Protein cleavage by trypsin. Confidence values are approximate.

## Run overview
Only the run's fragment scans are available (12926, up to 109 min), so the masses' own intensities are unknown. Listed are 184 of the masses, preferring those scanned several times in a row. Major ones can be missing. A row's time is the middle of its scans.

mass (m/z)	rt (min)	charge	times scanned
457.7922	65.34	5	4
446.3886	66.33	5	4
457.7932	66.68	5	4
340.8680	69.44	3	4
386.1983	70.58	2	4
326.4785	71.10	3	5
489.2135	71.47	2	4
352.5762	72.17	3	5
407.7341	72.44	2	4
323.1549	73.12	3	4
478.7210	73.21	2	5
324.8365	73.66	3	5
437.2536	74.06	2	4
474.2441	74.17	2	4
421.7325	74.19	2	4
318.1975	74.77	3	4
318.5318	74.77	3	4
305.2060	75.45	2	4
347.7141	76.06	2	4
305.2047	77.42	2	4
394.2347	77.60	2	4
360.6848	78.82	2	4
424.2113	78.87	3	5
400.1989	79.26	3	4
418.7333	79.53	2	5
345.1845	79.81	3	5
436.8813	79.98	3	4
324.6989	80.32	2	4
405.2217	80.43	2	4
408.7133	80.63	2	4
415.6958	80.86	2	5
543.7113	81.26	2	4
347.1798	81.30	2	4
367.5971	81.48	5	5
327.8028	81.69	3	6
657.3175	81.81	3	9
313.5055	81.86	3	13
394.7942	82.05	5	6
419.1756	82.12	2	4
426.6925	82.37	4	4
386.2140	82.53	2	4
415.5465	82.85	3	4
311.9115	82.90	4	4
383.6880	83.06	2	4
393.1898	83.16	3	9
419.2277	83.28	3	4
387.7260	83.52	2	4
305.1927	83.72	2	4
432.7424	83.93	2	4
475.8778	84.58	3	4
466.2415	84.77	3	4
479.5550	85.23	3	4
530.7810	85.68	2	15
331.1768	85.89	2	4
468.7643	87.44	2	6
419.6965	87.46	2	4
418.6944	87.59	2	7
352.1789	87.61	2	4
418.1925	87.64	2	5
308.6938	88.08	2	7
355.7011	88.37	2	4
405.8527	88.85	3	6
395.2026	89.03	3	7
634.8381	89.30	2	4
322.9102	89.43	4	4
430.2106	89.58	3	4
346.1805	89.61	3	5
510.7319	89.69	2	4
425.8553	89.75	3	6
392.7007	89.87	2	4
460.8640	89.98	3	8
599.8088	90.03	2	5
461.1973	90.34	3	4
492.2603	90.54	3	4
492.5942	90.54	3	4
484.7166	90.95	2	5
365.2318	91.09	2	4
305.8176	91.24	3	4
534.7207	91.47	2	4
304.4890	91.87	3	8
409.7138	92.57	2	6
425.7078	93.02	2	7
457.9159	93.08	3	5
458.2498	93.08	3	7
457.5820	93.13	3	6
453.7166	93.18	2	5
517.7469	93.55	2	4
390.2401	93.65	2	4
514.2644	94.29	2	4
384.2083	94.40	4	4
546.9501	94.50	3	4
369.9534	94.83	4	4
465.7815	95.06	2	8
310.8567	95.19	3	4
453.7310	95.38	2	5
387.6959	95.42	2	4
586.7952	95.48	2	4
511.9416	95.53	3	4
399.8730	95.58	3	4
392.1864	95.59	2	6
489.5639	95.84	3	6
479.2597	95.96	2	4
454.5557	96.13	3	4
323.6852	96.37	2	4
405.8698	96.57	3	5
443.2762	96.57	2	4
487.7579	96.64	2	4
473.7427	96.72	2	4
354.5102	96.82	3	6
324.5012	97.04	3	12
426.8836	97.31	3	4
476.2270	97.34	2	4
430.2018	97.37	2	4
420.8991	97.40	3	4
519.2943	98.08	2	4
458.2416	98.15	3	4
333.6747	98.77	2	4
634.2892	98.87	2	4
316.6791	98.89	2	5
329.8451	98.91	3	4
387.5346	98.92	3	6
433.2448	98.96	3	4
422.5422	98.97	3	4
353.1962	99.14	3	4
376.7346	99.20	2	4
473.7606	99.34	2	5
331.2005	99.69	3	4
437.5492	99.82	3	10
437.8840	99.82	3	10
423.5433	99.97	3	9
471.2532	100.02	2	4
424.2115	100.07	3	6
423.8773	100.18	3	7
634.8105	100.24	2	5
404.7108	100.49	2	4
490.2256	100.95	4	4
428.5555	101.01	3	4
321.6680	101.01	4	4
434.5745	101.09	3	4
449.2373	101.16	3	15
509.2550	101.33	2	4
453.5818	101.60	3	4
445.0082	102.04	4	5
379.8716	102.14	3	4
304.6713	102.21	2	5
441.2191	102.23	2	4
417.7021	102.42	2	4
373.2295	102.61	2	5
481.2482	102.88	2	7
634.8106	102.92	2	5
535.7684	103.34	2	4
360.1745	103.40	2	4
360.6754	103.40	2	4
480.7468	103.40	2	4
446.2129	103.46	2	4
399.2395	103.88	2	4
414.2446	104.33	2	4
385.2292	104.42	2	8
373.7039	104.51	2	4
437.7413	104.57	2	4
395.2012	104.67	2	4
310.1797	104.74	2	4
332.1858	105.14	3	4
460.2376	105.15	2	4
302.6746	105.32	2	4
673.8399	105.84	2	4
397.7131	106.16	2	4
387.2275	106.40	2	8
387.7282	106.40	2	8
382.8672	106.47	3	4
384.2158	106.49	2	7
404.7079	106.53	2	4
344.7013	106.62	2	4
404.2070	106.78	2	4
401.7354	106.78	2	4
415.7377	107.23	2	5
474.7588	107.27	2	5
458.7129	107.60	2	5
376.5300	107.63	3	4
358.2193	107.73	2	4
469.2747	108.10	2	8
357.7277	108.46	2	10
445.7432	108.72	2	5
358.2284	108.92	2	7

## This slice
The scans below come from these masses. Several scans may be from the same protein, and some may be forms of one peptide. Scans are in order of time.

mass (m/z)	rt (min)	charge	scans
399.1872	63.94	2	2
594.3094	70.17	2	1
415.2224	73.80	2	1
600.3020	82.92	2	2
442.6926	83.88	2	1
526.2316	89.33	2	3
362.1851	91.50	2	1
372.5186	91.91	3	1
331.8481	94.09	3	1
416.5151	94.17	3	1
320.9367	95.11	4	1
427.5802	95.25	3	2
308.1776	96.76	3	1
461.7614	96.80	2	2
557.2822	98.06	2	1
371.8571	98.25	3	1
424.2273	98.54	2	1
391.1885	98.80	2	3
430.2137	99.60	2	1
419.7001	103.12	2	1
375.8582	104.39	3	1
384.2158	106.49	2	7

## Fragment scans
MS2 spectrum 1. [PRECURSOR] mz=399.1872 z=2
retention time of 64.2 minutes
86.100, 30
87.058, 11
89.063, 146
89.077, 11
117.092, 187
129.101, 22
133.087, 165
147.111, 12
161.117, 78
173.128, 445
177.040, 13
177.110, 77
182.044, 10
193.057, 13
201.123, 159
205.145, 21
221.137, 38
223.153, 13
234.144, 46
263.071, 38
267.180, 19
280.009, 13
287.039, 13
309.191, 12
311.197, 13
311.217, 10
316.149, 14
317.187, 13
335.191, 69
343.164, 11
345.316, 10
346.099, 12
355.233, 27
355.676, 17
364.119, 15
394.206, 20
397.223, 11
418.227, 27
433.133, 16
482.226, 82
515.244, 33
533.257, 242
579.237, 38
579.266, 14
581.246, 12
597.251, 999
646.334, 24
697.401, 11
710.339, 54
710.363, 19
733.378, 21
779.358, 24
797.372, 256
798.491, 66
Peak annotations:
147.111: y1
234.144: y2
335.191: y3
482.226: y4
597.251: y5
710.339: y6
201.123: b2
316.149: b3
129.101: y1-H2O
418.227: y4-CH4SO
533.257: y5-CH4SO
579.237: y5-H2O
646.334: y6-CH4SO
173.128: a2
797.372: prec
Best match: SLDM(ox)TSK 99%
Protein: Hop family outer membrane protein HopE (hopE, A0A0L0Q522)

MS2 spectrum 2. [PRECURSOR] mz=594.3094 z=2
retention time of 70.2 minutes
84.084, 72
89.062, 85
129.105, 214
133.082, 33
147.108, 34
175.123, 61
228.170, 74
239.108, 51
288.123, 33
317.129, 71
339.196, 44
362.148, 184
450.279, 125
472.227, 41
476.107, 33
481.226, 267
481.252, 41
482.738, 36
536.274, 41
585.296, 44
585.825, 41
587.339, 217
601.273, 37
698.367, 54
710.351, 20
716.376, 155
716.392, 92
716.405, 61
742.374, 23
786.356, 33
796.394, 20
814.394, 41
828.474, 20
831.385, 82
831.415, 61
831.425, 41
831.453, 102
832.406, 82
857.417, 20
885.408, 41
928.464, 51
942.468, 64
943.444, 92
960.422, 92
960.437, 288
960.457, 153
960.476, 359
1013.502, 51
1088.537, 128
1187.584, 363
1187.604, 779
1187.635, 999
Peak annotations:
450.279: y3
587.339: y4
716.376: y5
831.415: y6
960.457: y7
1088.537: y8
228.170: b2
601.273: b5
885.408: b7
1013.502: b8
698.367: y5-H2O
814.394: y6-NH3
943.444: y7-NH3
536.274: y8-NH3 2+
857.417: a7
585.296: prec-H2O 2+
Best match: VKEDEHFKR 99%
Protein: Chaperone protein DnaJ (dnaJ, A0AB73QFQ2)

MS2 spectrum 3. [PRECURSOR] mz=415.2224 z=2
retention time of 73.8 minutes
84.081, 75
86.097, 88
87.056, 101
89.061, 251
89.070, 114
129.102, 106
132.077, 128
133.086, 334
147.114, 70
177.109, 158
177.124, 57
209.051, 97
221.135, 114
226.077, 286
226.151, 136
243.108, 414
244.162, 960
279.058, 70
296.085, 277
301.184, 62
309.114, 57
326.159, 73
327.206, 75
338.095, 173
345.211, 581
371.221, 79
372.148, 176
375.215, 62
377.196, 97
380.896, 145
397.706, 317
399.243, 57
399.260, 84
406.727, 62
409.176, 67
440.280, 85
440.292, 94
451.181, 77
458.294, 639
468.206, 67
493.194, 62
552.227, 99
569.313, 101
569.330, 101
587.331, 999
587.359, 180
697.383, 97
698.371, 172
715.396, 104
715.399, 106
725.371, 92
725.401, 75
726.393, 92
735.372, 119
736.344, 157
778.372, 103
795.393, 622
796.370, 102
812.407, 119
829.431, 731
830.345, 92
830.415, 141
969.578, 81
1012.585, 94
Peak annotations:
147.114: y1
244.162: y2
345.211: y3
458.294: y4
587.331: y5
715.399: y6
243.108: b2
372.148: b3
129.102: y1-H2O
327.206: y3-H2O
440.292: y4-H2O
221.135: y4-NH3 2+
569.330: y5-H2O
697.383: y6-H2O
698.371: y6-NH3
226.077: b2-NH3
468.206: b4-NH3
87.056: a1
829.431: prec
84.081: K-NH3 immonium
86.097: L/I immonium
Best match: NQEITPK 99%
Protein: NADPH flavin oxidoreductase (frxA, V5SID4)

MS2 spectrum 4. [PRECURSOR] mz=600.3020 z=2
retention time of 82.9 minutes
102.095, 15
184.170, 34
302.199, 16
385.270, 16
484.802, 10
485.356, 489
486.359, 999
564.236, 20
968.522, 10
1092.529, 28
Peak annotations: nothing assigned
Best match: no confident match

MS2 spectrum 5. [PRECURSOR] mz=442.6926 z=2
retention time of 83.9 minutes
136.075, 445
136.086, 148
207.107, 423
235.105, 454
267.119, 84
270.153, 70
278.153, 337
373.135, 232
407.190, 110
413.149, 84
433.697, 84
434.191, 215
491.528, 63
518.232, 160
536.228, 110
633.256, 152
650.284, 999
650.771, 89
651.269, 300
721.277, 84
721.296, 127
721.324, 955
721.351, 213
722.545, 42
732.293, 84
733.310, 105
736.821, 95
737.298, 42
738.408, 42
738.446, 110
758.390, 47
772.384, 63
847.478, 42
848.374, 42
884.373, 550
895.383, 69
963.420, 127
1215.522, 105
Peak annotations:
278.153: y2
407.190: y3
536.228: y4
650.284: y5
721.324: y6
235.105: b2
518.232: y4-H2O
633.256: y5-NH3
433.697: prec-H2O 2+
884.373: prec
373.135: internal NEE
136.075: Y immonium
Best match: YANEEMK 99%
Protein: Adenylosuccinate lyase (purB, P56468)

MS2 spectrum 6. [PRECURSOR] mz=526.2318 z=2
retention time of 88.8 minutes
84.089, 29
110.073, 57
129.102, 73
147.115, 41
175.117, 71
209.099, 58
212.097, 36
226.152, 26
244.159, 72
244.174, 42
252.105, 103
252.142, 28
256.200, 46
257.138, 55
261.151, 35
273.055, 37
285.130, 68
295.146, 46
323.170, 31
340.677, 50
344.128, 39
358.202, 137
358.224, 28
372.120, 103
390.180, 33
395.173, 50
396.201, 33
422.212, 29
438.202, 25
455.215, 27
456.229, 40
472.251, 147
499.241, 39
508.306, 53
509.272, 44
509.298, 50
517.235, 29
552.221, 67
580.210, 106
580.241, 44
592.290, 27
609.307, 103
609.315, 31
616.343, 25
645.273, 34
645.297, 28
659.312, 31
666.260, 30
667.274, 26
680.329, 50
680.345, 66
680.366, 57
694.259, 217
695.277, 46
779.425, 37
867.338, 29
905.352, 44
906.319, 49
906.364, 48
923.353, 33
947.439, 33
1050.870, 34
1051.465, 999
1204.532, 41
Peak annotations:
147.115: y1
261.151: y2
358.202: y3
472.251: y4
609.307: y5
680.345: y6
340.677: y6 2+
779.425: y7
273.055: b2
372.120: b3
580.210: b5
694.259: b6
905.352: b8
129.102: y1-H2O
592.290: y5-NH3
344.128: a3
552.221: a5
666.260: a6
517.235: prec-H2O 2+
1051.465: prec
422.212: internal VAHN
110.073: H immonium
Best match: C(pyrocam)EVAHNPNK 75%; something unlisted 25%
Protein: Peptidyl-prolyl cis-trans isomerase (ppiA, O25982), if the peptide is right

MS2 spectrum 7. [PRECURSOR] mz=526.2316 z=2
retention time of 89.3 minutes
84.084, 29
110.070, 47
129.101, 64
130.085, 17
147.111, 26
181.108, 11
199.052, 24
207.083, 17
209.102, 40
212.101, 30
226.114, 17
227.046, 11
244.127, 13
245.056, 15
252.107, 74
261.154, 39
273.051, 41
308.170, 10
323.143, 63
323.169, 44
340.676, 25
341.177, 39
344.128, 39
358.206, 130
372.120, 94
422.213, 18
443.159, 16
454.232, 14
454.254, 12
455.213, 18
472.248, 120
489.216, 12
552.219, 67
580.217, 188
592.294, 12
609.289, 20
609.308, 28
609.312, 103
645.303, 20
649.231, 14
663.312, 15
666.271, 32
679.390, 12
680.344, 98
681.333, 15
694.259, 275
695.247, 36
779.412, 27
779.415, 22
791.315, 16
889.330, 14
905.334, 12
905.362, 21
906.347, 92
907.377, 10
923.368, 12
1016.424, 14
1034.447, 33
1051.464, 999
Peak annotations:
147.111: y1
261.154: y2
358.206: y3
472.248: y4
609.312: y5
680.344: y6
340.676: y6 2+
779.415: y7
273.051: b2
372.120: b3
443.159: b4
580.217: b5
694.259: b6
791.315: b7
905.362: b8
129.101: y1-H2O
130.085: y1-NH3
244.127: y2-NH3
341.177: y3-NH3
592.294: y5-NH3
663.312: y6-NH3
245.056: a2
344.128: a3
552.219: a5
1051.464: prec
181.108: internal AH-CO
209.102: internal AH
212.101: internal NP
252.107: internal HN
308.170: internal VAH
323.143: internal AHN
422.213: internal VAHN
110.070: H immonium
Best match: C(pyrocam)EVAHNPNK 75%; something unlisted 25%
Protein: Peptidyl-prolyl cis-trans isomerase (ppiA, O25982), if the peptide is right

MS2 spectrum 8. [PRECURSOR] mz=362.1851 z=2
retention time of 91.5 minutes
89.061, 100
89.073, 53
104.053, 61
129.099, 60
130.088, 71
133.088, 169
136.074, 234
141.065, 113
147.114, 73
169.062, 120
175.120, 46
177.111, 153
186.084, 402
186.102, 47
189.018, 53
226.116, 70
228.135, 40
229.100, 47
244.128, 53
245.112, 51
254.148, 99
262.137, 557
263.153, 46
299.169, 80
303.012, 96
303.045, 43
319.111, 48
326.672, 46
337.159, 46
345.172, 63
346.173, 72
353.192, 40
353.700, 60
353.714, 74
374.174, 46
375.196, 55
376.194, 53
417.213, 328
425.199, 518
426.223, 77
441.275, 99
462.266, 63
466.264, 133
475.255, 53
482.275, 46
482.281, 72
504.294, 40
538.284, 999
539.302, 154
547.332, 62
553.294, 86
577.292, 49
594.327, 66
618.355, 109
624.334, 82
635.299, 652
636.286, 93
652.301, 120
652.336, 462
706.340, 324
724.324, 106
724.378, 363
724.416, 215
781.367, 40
Peak annotations:
147.114: y1
262.137: y2
425.199: y3
538.284: y4
186.084: b3
299.169: b4
130.088: y1-NH3
244.128: y2-H2O
245.112: y2-NH3
136.074: Y immonium
Best match: GGALYDK 85%; something unlisted 15%
Protein: Cytochrome c oxidase accessory protein CcoG (ccoG, A0AAW9KPD9)

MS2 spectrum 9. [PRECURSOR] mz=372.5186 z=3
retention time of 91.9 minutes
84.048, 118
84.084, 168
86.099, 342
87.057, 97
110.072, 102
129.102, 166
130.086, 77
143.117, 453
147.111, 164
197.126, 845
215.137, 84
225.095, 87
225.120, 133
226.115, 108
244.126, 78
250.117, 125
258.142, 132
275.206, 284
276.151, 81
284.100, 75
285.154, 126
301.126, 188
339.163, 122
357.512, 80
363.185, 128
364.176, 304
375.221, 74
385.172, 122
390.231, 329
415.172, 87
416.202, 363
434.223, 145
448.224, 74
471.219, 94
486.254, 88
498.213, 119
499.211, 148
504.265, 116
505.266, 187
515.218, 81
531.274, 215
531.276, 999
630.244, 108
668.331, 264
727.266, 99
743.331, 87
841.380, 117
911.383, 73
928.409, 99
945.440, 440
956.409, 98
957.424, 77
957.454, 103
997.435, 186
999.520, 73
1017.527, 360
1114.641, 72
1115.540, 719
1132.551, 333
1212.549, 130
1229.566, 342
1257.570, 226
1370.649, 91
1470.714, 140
Peak annotations:
147.111: y1
276.151: y2
363.185: y3
434.223: y4
531.276: y5
668.331: y6
416.202: y7 2+
945.440: y8
285.154: b2
448.224: b3
129.102: y1-H2O
130.086: y1-NH3
258.142: y2-H2O
928.409: y8-NH3
143.117: a1
1115.540: prec
385.172: internal PASE
415.172: internal NYH
110.072: H immonium
Best match: (cam)-LNYHPASEK 85%; something unlisted 15%
Protein: Neuraminyllactose-binding hemagglutinin (hpaA, Q48264)

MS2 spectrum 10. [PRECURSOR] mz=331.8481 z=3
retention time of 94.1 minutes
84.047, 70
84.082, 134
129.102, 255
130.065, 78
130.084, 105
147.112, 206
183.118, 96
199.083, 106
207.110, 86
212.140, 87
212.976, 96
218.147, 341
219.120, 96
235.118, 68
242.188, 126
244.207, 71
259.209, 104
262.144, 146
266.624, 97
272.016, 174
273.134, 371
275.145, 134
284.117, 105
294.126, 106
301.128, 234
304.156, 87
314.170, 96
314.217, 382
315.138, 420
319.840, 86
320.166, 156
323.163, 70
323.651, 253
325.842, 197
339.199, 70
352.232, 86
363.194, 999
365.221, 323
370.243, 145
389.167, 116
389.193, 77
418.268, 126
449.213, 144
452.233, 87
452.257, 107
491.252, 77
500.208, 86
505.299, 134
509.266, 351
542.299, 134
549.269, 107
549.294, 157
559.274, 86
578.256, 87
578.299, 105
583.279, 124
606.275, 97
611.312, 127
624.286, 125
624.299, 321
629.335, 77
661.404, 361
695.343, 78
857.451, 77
Peak annotations:
147.112: y1
218.147: y2
365.221: y3
452.257: y4
509.266: y5
624.299: y6
242.188: b2
370.243: b3
542.299: b5
629.335: b6
129.102: y1-H2O
130.084: y1-NH3
491.252: y5-H2O
352.232: b3-H2O
611.312: b6-H2O
325.842: prec-H2O 3+
84.082: K-NH3 immonium
Best match: KIQN(deam)GSFAK 98%
Protein: Ketol-acid reductoisomerase (NADP(+)) (ilvC, O25097)

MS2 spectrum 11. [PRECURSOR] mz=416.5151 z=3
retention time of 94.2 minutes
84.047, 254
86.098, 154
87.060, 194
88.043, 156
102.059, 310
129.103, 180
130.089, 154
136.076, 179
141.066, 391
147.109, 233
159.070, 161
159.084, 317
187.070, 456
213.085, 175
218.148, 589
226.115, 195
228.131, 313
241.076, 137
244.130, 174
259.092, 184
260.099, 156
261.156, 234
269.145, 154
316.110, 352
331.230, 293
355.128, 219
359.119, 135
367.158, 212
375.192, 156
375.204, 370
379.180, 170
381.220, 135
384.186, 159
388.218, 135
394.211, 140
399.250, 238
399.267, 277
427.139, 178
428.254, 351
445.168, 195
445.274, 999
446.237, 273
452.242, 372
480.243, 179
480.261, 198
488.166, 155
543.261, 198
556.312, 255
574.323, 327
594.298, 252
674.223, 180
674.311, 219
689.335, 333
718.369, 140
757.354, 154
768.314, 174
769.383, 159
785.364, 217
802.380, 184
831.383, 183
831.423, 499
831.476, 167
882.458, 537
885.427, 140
Peak annotations:
147.109: y1
218.148: y2
331.230: y3
445.274: y4
574.323: y5
689.335: y6
187.070: b2
316.110: b3
674.223: b6
130.089: y1-NH3
428.254: y4-NH3
556.312: y5-H2O
785.364: y7-H2O
427.139: b4-H2O
359.119: internal END
86.098: L/I immonium
Best match: GEEENDENLAK 99%
Protein: Phosphoglycerate kinase (pgk, P56154)

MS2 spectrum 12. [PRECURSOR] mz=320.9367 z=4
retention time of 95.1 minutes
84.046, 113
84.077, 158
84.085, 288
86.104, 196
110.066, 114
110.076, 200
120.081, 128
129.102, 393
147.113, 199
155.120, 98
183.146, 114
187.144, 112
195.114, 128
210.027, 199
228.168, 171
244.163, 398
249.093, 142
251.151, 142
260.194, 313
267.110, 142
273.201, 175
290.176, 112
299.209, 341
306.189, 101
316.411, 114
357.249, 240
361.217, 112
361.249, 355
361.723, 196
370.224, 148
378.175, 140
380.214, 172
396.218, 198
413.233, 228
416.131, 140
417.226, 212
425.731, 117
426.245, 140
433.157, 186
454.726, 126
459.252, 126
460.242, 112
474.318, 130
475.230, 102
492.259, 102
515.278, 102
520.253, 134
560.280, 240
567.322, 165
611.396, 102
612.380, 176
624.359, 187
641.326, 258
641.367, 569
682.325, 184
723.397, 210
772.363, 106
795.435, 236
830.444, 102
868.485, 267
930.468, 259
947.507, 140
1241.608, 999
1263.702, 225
Peak annotations:
147.113: y1
260.194: y2
361.249: y3
611.396: y5
370.224: y6 2+
868.485: y7
228.168: b2
299.209: b3
129.102: y1-H2O
361.217: y6-H2O 2+
396.218: b4-NH3
Best match: KVANEQHITLK 75%; something unlisted 25%

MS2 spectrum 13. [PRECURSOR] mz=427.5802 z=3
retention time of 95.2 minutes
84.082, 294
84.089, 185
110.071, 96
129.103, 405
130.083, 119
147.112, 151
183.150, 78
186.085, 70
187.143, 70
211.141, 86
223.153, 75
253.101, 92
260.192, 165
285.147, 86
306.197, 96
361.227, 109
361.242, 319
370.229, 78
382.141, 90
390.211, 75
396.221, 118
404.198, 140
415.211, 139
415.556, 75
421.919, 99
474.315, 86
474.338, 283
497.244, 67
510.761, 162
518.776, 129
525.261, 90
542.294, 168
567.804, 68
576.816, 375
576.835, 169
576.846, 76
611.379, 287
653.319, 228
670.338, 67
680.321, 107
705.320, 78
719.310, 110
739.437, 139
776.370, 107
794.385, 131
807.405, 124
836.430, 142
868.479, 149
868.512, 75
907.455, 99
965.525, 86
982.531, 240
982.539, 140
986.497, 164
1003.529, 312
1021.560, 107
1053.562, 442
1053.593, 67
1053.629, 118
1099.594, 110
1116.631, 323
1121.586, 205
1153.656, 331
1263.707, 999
Peak annotations:
147.112: y1
260.192: y2
361.242: y3
474.338: y4
611.379: y5
306.197: y5 2+
739.437: y6
370.229: y6 2+
868.479: y7
982.531: y8
1053.562: y9
576.816: y10 2+
542.294: b5
670.338: b6
807.405: b7
1021.560: b9
567.804: b10 2+
129.103: y1-H2O
130.083: y1-NH3
361.227: y6-H2O 2+
518.776: y9-NH3 2+
211.141: b2-NH3
396.221: b4-NH3
525.261: b5-NH3
653.319: b6-NH3
1003.529: b9-H2O
1116.631: b10-H2O
186.085: internal AN
110.071: H immonium
Best match: KVANEQHITLK 75%; something unlisted 25%

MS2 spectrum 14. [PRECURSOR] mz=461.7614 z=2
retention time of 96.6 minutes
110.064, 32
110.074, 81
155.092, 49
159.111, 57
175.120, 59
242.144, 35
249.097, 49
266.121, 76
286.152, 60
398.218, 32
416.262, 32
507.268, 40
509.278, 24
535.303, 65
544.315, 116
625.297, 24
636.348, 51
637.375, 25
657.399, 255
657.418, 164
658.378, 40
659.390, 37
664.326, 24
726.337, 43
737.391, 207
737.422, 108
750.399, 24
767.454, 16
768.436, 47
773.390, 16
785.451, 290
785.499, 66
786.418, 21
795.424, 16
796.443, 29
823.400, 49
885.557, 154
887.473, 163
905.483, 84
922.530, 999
Peak annotations:
175.120: y1
416.262: y3
544.315: y4
657.399: y5
785.451: y6
266.121: b2
507.268: b4
286.152: y2-NH3
768.436: y6-NH3
249.097: b2-NH3
110.074: H immonium
Best match: HQLQLQR 99%
Protein: Uncharacterized protein (C2R92_04120, A0A083YG95)

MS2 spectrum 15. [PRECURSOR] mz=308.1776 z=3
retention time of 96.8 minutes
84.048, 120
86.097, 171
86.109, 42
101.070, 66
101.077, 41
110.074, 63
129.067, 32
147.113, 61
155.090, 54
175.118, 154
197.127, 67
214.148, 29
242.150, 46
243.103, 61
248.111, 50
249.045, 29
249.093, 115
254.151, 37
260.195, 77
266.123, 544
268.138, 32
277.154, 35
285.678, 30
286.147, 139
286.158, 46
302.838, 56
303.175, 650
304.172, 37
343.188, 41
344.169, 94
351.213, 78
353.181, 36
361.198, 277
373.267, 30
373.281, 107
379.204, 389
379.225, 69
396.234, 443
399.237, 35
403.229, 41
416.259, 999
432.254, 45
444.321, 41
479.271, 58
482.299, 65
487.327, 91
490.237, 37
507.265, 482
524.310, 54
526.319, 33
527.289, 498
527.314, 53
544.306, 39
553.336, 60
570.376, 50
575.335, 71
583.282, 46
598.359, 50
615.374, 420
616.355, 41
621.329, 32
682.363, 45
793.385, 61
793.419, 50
The same neutral mass as scan 14, in a different charge state and at about the same time. Recurring here: scan 14's b2, b4, y1 and y3.
Peak annotations:
175.118: y1
303.175: y2
416.259: y3
266.123: b2
379.204: b3
507.265: b4
286.147: y2-NH3
399.237: y3-NH3
527.289: y4-NH3
248.111: b2-H2O
361.198: b3-H2O
490.237: b4-NH3
351.213: a3
479.271: a4
242.150: internal QL
86.097: L/I immonium
101.070: Q immonium
Best match: HQLQLQR 98%
Protein: Uncharacterized protein (C2R92_04120, A0A083YG95)

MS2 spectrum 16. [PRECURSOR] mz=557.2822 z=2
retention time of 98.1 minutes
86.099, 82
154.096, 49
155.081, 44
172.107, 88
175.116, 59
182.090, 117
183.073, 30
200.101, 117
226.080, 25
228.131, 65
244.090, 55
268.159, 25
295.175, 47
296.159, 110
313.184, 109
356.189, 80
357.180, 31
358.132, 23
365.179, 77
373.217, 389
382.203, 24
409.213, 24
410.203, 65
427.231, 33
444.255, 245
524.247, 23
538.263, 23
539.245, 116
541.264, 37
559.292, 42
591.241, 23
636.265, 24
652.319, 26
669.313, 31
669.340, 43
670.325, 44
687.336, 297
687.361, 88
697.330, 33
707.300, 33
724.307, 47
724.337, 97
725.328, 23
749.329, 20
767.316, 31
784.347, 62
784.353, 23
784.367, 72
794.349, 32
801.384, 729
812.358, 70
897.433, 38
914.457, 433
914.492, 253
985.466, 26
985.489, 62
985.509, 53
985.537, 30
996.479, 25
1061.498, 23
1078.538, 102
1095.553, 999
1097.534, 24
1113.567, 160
Peak annotations:
175.116: y1
373.217: y3
444.255: y4
687.336: y6
801.384: y7
914.457: y8
985.509: y9
200.101: b2
313.184: b3
427.231: b4
670.325: b6
356.189: y3-NH3
541.264: y5-NH3
669.340: y6-H2O
784.353: y7-NH3
897.433: y8-NH3
182.090: b2-H2O
183.073: b2-NH3
295.175: b3-H2O
296.159: b3-NH3
409.213: b4-H2O
410.203: b4-NH3
538.263: b5-H2O
539.245: b5-NH3
724.337: b7-NH3
172.107: a2
226.080: internal NE-H2O
228.131: internal LN
244.090: internal NE
358.132: internal NEN
86.099: L/I immonium
Best match: QALNENAPTR 99%
Protein: Phosphoglycerate kinase (pgk, P56154)

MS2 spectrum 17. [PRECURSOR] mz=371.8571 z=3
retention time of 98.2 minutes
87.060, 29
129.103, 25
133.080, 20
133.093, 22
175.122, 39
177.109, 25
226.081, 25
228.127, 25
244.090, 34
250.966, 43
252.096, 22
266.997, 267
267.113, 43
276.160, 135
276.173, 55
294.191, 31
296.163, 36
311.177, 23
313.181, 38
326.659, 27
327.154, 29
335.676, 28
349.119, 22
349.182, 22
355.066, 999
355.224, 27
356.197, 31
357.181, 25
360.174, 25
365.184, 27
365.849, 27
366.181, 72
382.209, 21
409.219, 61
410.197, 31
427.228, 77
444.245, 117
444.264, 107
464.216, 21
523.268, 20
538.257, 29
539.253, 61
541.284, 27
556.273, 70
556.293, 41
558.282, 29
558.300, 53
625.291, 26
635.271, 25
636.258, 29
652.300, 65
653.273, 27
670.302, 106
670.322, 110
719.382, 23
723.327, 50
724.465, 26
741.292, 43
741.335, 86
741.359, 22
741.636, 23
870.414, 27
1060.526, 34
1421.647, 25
The same neutral mass as scan 16, at another charge and at about the same time. Recurring here: scan 16's b3, b4, b6, y1 and y4.
Peak annotations:
175.122: y1
444.264: y4
558.300: y5
313.181: b3
427.228: b4
556.273: b5
670.322: b6
741.359: b7
356.197: y3-NH3
296.163: b3-NH3
409.219: b4-H2O
410.197: b4-NH3
538.257: b5-H2O
539.253: b5-NH3
652.300: b6-H2O
365.849: prec-H2O 3+
366.181: prec-NH3 3+
357.181: internal LNE
Best match: QALNENAPTR 99%
Protein: Phosphoglycerate kinase (pgk, P56154)

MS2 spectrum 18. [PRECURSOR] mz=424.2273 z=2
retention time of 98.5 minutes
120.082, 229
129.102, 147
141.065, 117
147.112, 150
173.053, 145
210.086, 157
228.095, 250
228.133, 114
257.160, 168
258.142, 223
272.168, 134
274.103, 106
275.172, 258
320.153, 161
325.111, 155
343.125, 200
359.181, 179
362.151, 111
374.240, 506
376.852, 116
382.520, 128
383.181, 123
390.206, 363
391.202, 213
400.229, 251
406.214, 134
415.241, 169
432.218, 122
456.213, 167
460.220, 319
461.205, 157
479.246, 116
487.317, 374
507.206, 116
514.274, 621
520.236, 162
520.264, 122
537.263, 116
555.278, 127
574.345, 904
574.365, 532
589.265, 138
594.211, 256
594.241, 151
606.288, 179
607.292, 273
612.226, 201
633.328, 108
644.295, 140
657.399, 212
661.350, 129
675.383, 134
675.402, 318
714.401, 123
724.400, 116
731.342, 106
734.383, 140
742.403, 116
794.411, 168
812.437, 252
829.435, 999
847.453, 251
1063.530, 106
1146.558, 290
Peak annotations:
147.112: y1
275.172: y2
374.240: y3
487.317: y4
574.365: y5
675.402: y6
173.053: b2
274.103: b3
129.102: y1-H2O
257.160: y2-H2O
258.142: y2-NH3
657.399: y6-H2O
714.401: y7-H2O
343.125: b4-H2O
456.213: b5-H2O
555.278: b6-H2O
847.453: prec
Best match: DGTSLVQK 99%
Protein: Threonine synthase (thrC, O24924)

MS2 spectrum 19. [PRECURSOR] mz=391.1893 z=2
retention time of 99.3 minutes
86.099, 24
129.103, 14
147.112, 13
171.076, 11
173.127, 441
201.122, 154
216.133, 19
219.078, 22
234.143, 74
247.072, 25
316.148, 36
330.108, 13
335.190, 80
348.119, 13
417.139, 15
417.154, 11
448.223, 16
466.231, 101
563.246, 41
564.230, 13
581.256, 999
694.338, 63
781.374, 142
Compared with scan 1, this peptide measures about 16.00 Da lighter. Shared peaks include that scan's b2, b3, y1, y2 and y3. Moved by the same mass: that scan's y4 to 466.231, y5 to 581.256, y6 to 694.338.
Peak annotations:
147.112: y1
234.143: y2
335.190: y3
466.231: y4
581.256: y5
694.338: y6
201.122: b2
316.148: b3
129.103: y1-H2O
216.133: y2-H2O
448.223: y4-H2O
563.246: y5-H2O
564.230: y5-NH3
173.127: a2
781.374: prec
219.078: internal DM-CO
247.072: internal DM
330.108: internal DMT-H2O
348.119: internal DMT
Best match: SLDMTSK 99%
Protein: Hop family outer membrane protein HopE (hopE, A0A0L0Q522)

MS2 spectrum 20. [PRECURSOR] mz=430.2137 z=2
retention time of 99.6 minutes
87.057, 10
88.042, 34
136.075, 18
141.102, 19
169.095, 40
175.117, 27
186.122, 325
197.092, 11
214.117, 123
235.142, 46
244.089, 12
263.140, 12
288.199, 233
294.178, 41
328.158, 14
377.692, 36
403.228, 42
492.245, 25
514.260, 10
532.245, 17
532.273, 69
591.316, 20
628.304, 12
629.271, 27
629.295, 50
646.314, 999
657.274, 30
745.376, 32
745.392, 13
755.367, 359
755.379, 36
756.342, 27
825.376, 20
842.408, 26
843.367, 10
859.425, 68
Peak annotations:
175.117: y1
288.199: y2
403.228: y3
532.273: y4
646.314: y5
745.376: y6
214.117: b2
328.158: b3
514.260: y4-H2O
628.304: y5-H2O
197.092: b2-NH3
186.122: a2
244.089: internal NE
Best match: NVNEDLR 99%
Protein: a variant or close relative of Aspartate--tRNA(Asp/Asn) ligase (aspS, Q9ZLL9)

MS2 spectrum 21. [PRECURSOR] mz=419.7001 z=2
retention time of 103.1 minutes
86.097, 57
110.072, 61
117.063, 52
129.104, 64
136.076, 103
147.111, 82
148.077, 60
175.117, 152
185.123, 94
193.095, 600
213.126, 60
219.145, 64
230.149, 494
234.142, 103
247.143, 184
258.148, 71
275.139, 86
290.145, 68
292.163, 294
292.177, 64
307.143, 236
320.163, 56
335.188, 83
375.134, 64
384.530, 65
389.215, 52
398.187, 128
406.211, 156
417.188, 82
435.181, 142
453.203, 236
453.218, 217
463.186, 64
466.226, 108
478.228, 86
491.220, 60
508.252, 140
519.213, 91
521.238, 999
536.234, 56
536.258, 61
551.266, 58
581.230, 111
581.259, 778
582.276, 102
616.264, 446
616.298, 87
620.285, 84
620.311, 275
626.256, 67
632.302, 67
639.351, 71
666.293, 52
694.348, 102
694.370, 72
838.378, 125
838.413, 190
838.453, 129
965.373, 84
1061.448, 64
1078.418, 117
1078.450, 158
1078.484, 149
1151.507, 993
Relative to scan 19, the neutral mass is about 57.02 Da heavier. The peaks in common include that scan's y1, y2, y3, y4, y5 and y6. Shifted by that mass: that scan's b2 to 258.148.
Peak annotations:
147.111: y1
234.142: y2
335.188: y3
466.226: y4
581.259: y5
694.348: y6
258.148: b2
117.063: a1
230.149: a2
86.097: L/I immonium
Best match: (cam)-SLDMTSK 80%; something unlisted 20%
Protein: Hop family outer membrane protein HopE (hopE, A0A0L0Q522), if the peptide is right

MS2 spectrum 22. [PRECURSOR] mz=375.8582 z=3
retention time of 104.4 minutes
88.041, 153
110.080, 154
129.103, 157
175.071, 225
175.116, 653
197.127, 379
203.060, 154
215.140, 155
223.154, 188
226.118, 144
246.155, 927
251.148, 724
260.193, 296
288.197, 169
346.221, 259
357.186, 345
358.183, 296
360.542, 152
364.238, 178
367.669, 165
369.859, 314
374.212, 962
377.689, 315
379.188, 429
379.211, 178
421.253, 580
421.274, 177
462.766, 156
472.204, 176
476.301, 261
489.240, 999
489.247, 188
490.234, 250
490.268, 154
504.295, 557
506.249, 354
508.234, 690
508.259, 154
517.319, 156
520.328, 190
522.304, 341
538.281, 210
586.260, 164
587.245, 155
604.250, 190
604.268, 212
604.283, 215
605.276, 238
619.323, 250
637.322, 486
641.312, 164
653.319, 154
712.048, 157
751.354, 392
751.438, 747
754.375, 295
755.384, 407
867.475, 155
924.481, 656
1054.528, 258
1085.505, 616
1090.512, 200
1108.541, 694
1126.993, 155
Peak annotations:
175.116: y1
246.155: y2
374.212: y3
489.240: y4
604.268: y5
251.148: b2
364.238: b3
421.253: b4
522.304: b5
637.322: b6
357.186: y3-NH3
586.260: y5-H2O
587.245: y5-NH3
346.221: b3-H2O
504.295: b5-H2O
619.323: b6-H2O
223.154: a2
369.859: prec-H2O 3+
Best match: HLLGTDDQAR 99%
Protein: ABC transporter permease (HG562_01515, A0AAE7PA84)

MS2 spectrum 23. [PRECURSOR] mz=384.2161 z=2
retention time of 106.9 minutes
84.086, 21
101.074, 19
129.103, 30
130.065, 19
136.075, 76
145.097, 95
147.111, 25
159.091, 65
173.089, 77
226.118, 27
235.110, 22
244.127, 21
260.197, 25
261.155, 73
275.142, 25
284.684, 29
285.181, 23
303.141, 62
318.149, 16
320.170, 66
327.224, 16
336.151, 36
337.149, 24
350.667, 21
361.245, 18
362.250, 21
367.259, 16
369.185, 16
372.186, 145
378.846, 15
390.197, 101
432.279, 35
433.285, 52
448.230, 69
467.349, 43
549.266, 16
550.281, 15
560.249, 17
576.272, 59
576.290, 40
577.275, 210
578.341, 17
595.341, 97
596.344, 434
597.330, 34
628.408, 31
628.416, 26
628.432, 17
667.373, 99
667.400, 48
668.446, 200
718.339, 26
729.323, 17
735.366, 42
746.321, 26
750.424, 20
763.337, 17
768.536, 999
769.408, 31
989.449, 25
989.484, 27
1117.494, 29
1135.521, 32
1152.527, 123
Peak annotations:
147.111: y1
260.197: y2
361.245: y3
432.279: y4
595.341: y5
173.089: b2
336.151: b3
318.149: b3-H2O
145.097: a2
136.075: Y immonium
Best match: TAYATIK 90%
Protein: Peptidyl-prolyl cis-trans isomerase (ppiA, O25982)

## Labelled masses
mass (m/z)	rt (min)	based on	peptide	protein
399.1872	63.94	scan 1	SLDM(ox)TSK	hopE
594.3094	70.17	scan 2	VKEDEHFKR	dnaJ
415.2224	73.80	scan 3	NQEITPK	frxA
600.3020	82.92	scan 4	unlabelled	-
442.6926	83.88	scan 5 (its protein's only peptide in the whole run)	YANEEMK	purB (rests on one peptide)
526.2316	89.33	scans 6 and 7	C(pyrocam)EVAHNPNK (uncertain)	ppiA, if the peptide is right
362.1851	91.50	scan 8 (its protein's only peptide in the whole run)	GGALYDK	ccoG (rests on one peptide)
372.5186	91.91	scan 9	(cam)-LNYHPASEK	hpaA
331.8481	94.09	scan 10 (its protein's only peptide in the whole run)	KIQN(deam)GSFAK	ilvC (rests on one peptide)
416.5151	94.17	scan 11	GEEENDENLAK	pgk
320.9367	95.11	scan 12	KVANEQHITLK (uncertain)	-
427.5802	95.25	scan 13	KVANEQHITLK (uncertain)	-
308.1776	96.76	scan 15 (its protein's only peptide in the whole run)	HQLQLQR	Uncharacterized protein (A0A083YG95) (rests on one peptide)
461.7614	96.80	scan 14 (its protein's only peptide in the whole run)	HQLQLQR	Uncharacterized protein (A0A083YG95) (rests on one peptide)
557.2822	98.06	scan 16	QALNENAPTR	pgk
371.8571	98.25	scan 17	QALNENAPTR	pgk
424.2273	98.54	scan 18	DGTSLVQK	thrC
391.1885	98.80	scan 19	SLDMTSK	hopE
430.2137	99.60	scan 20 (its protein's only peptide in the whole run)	NVNEDLR	a variant or close relative of aspS (rests on one peptide)
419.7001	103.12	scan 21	(cam)-SLDMTSK (uncertain)	hopE, if the peptide is right
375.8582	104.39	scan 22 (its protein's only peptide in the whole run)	HLLGTDDQAR	ABC transporter permease (A0AAE7PA84) (rests on one peptide)
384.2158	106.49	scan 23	TAYATIK	ppiA

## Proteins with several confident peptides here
- Scans 11, 16 and 17: 2 peptides of Phosphoglycerate kinase (pgk, P56154). These scans cover residues 108-117 and 129-139 of its 402 residues.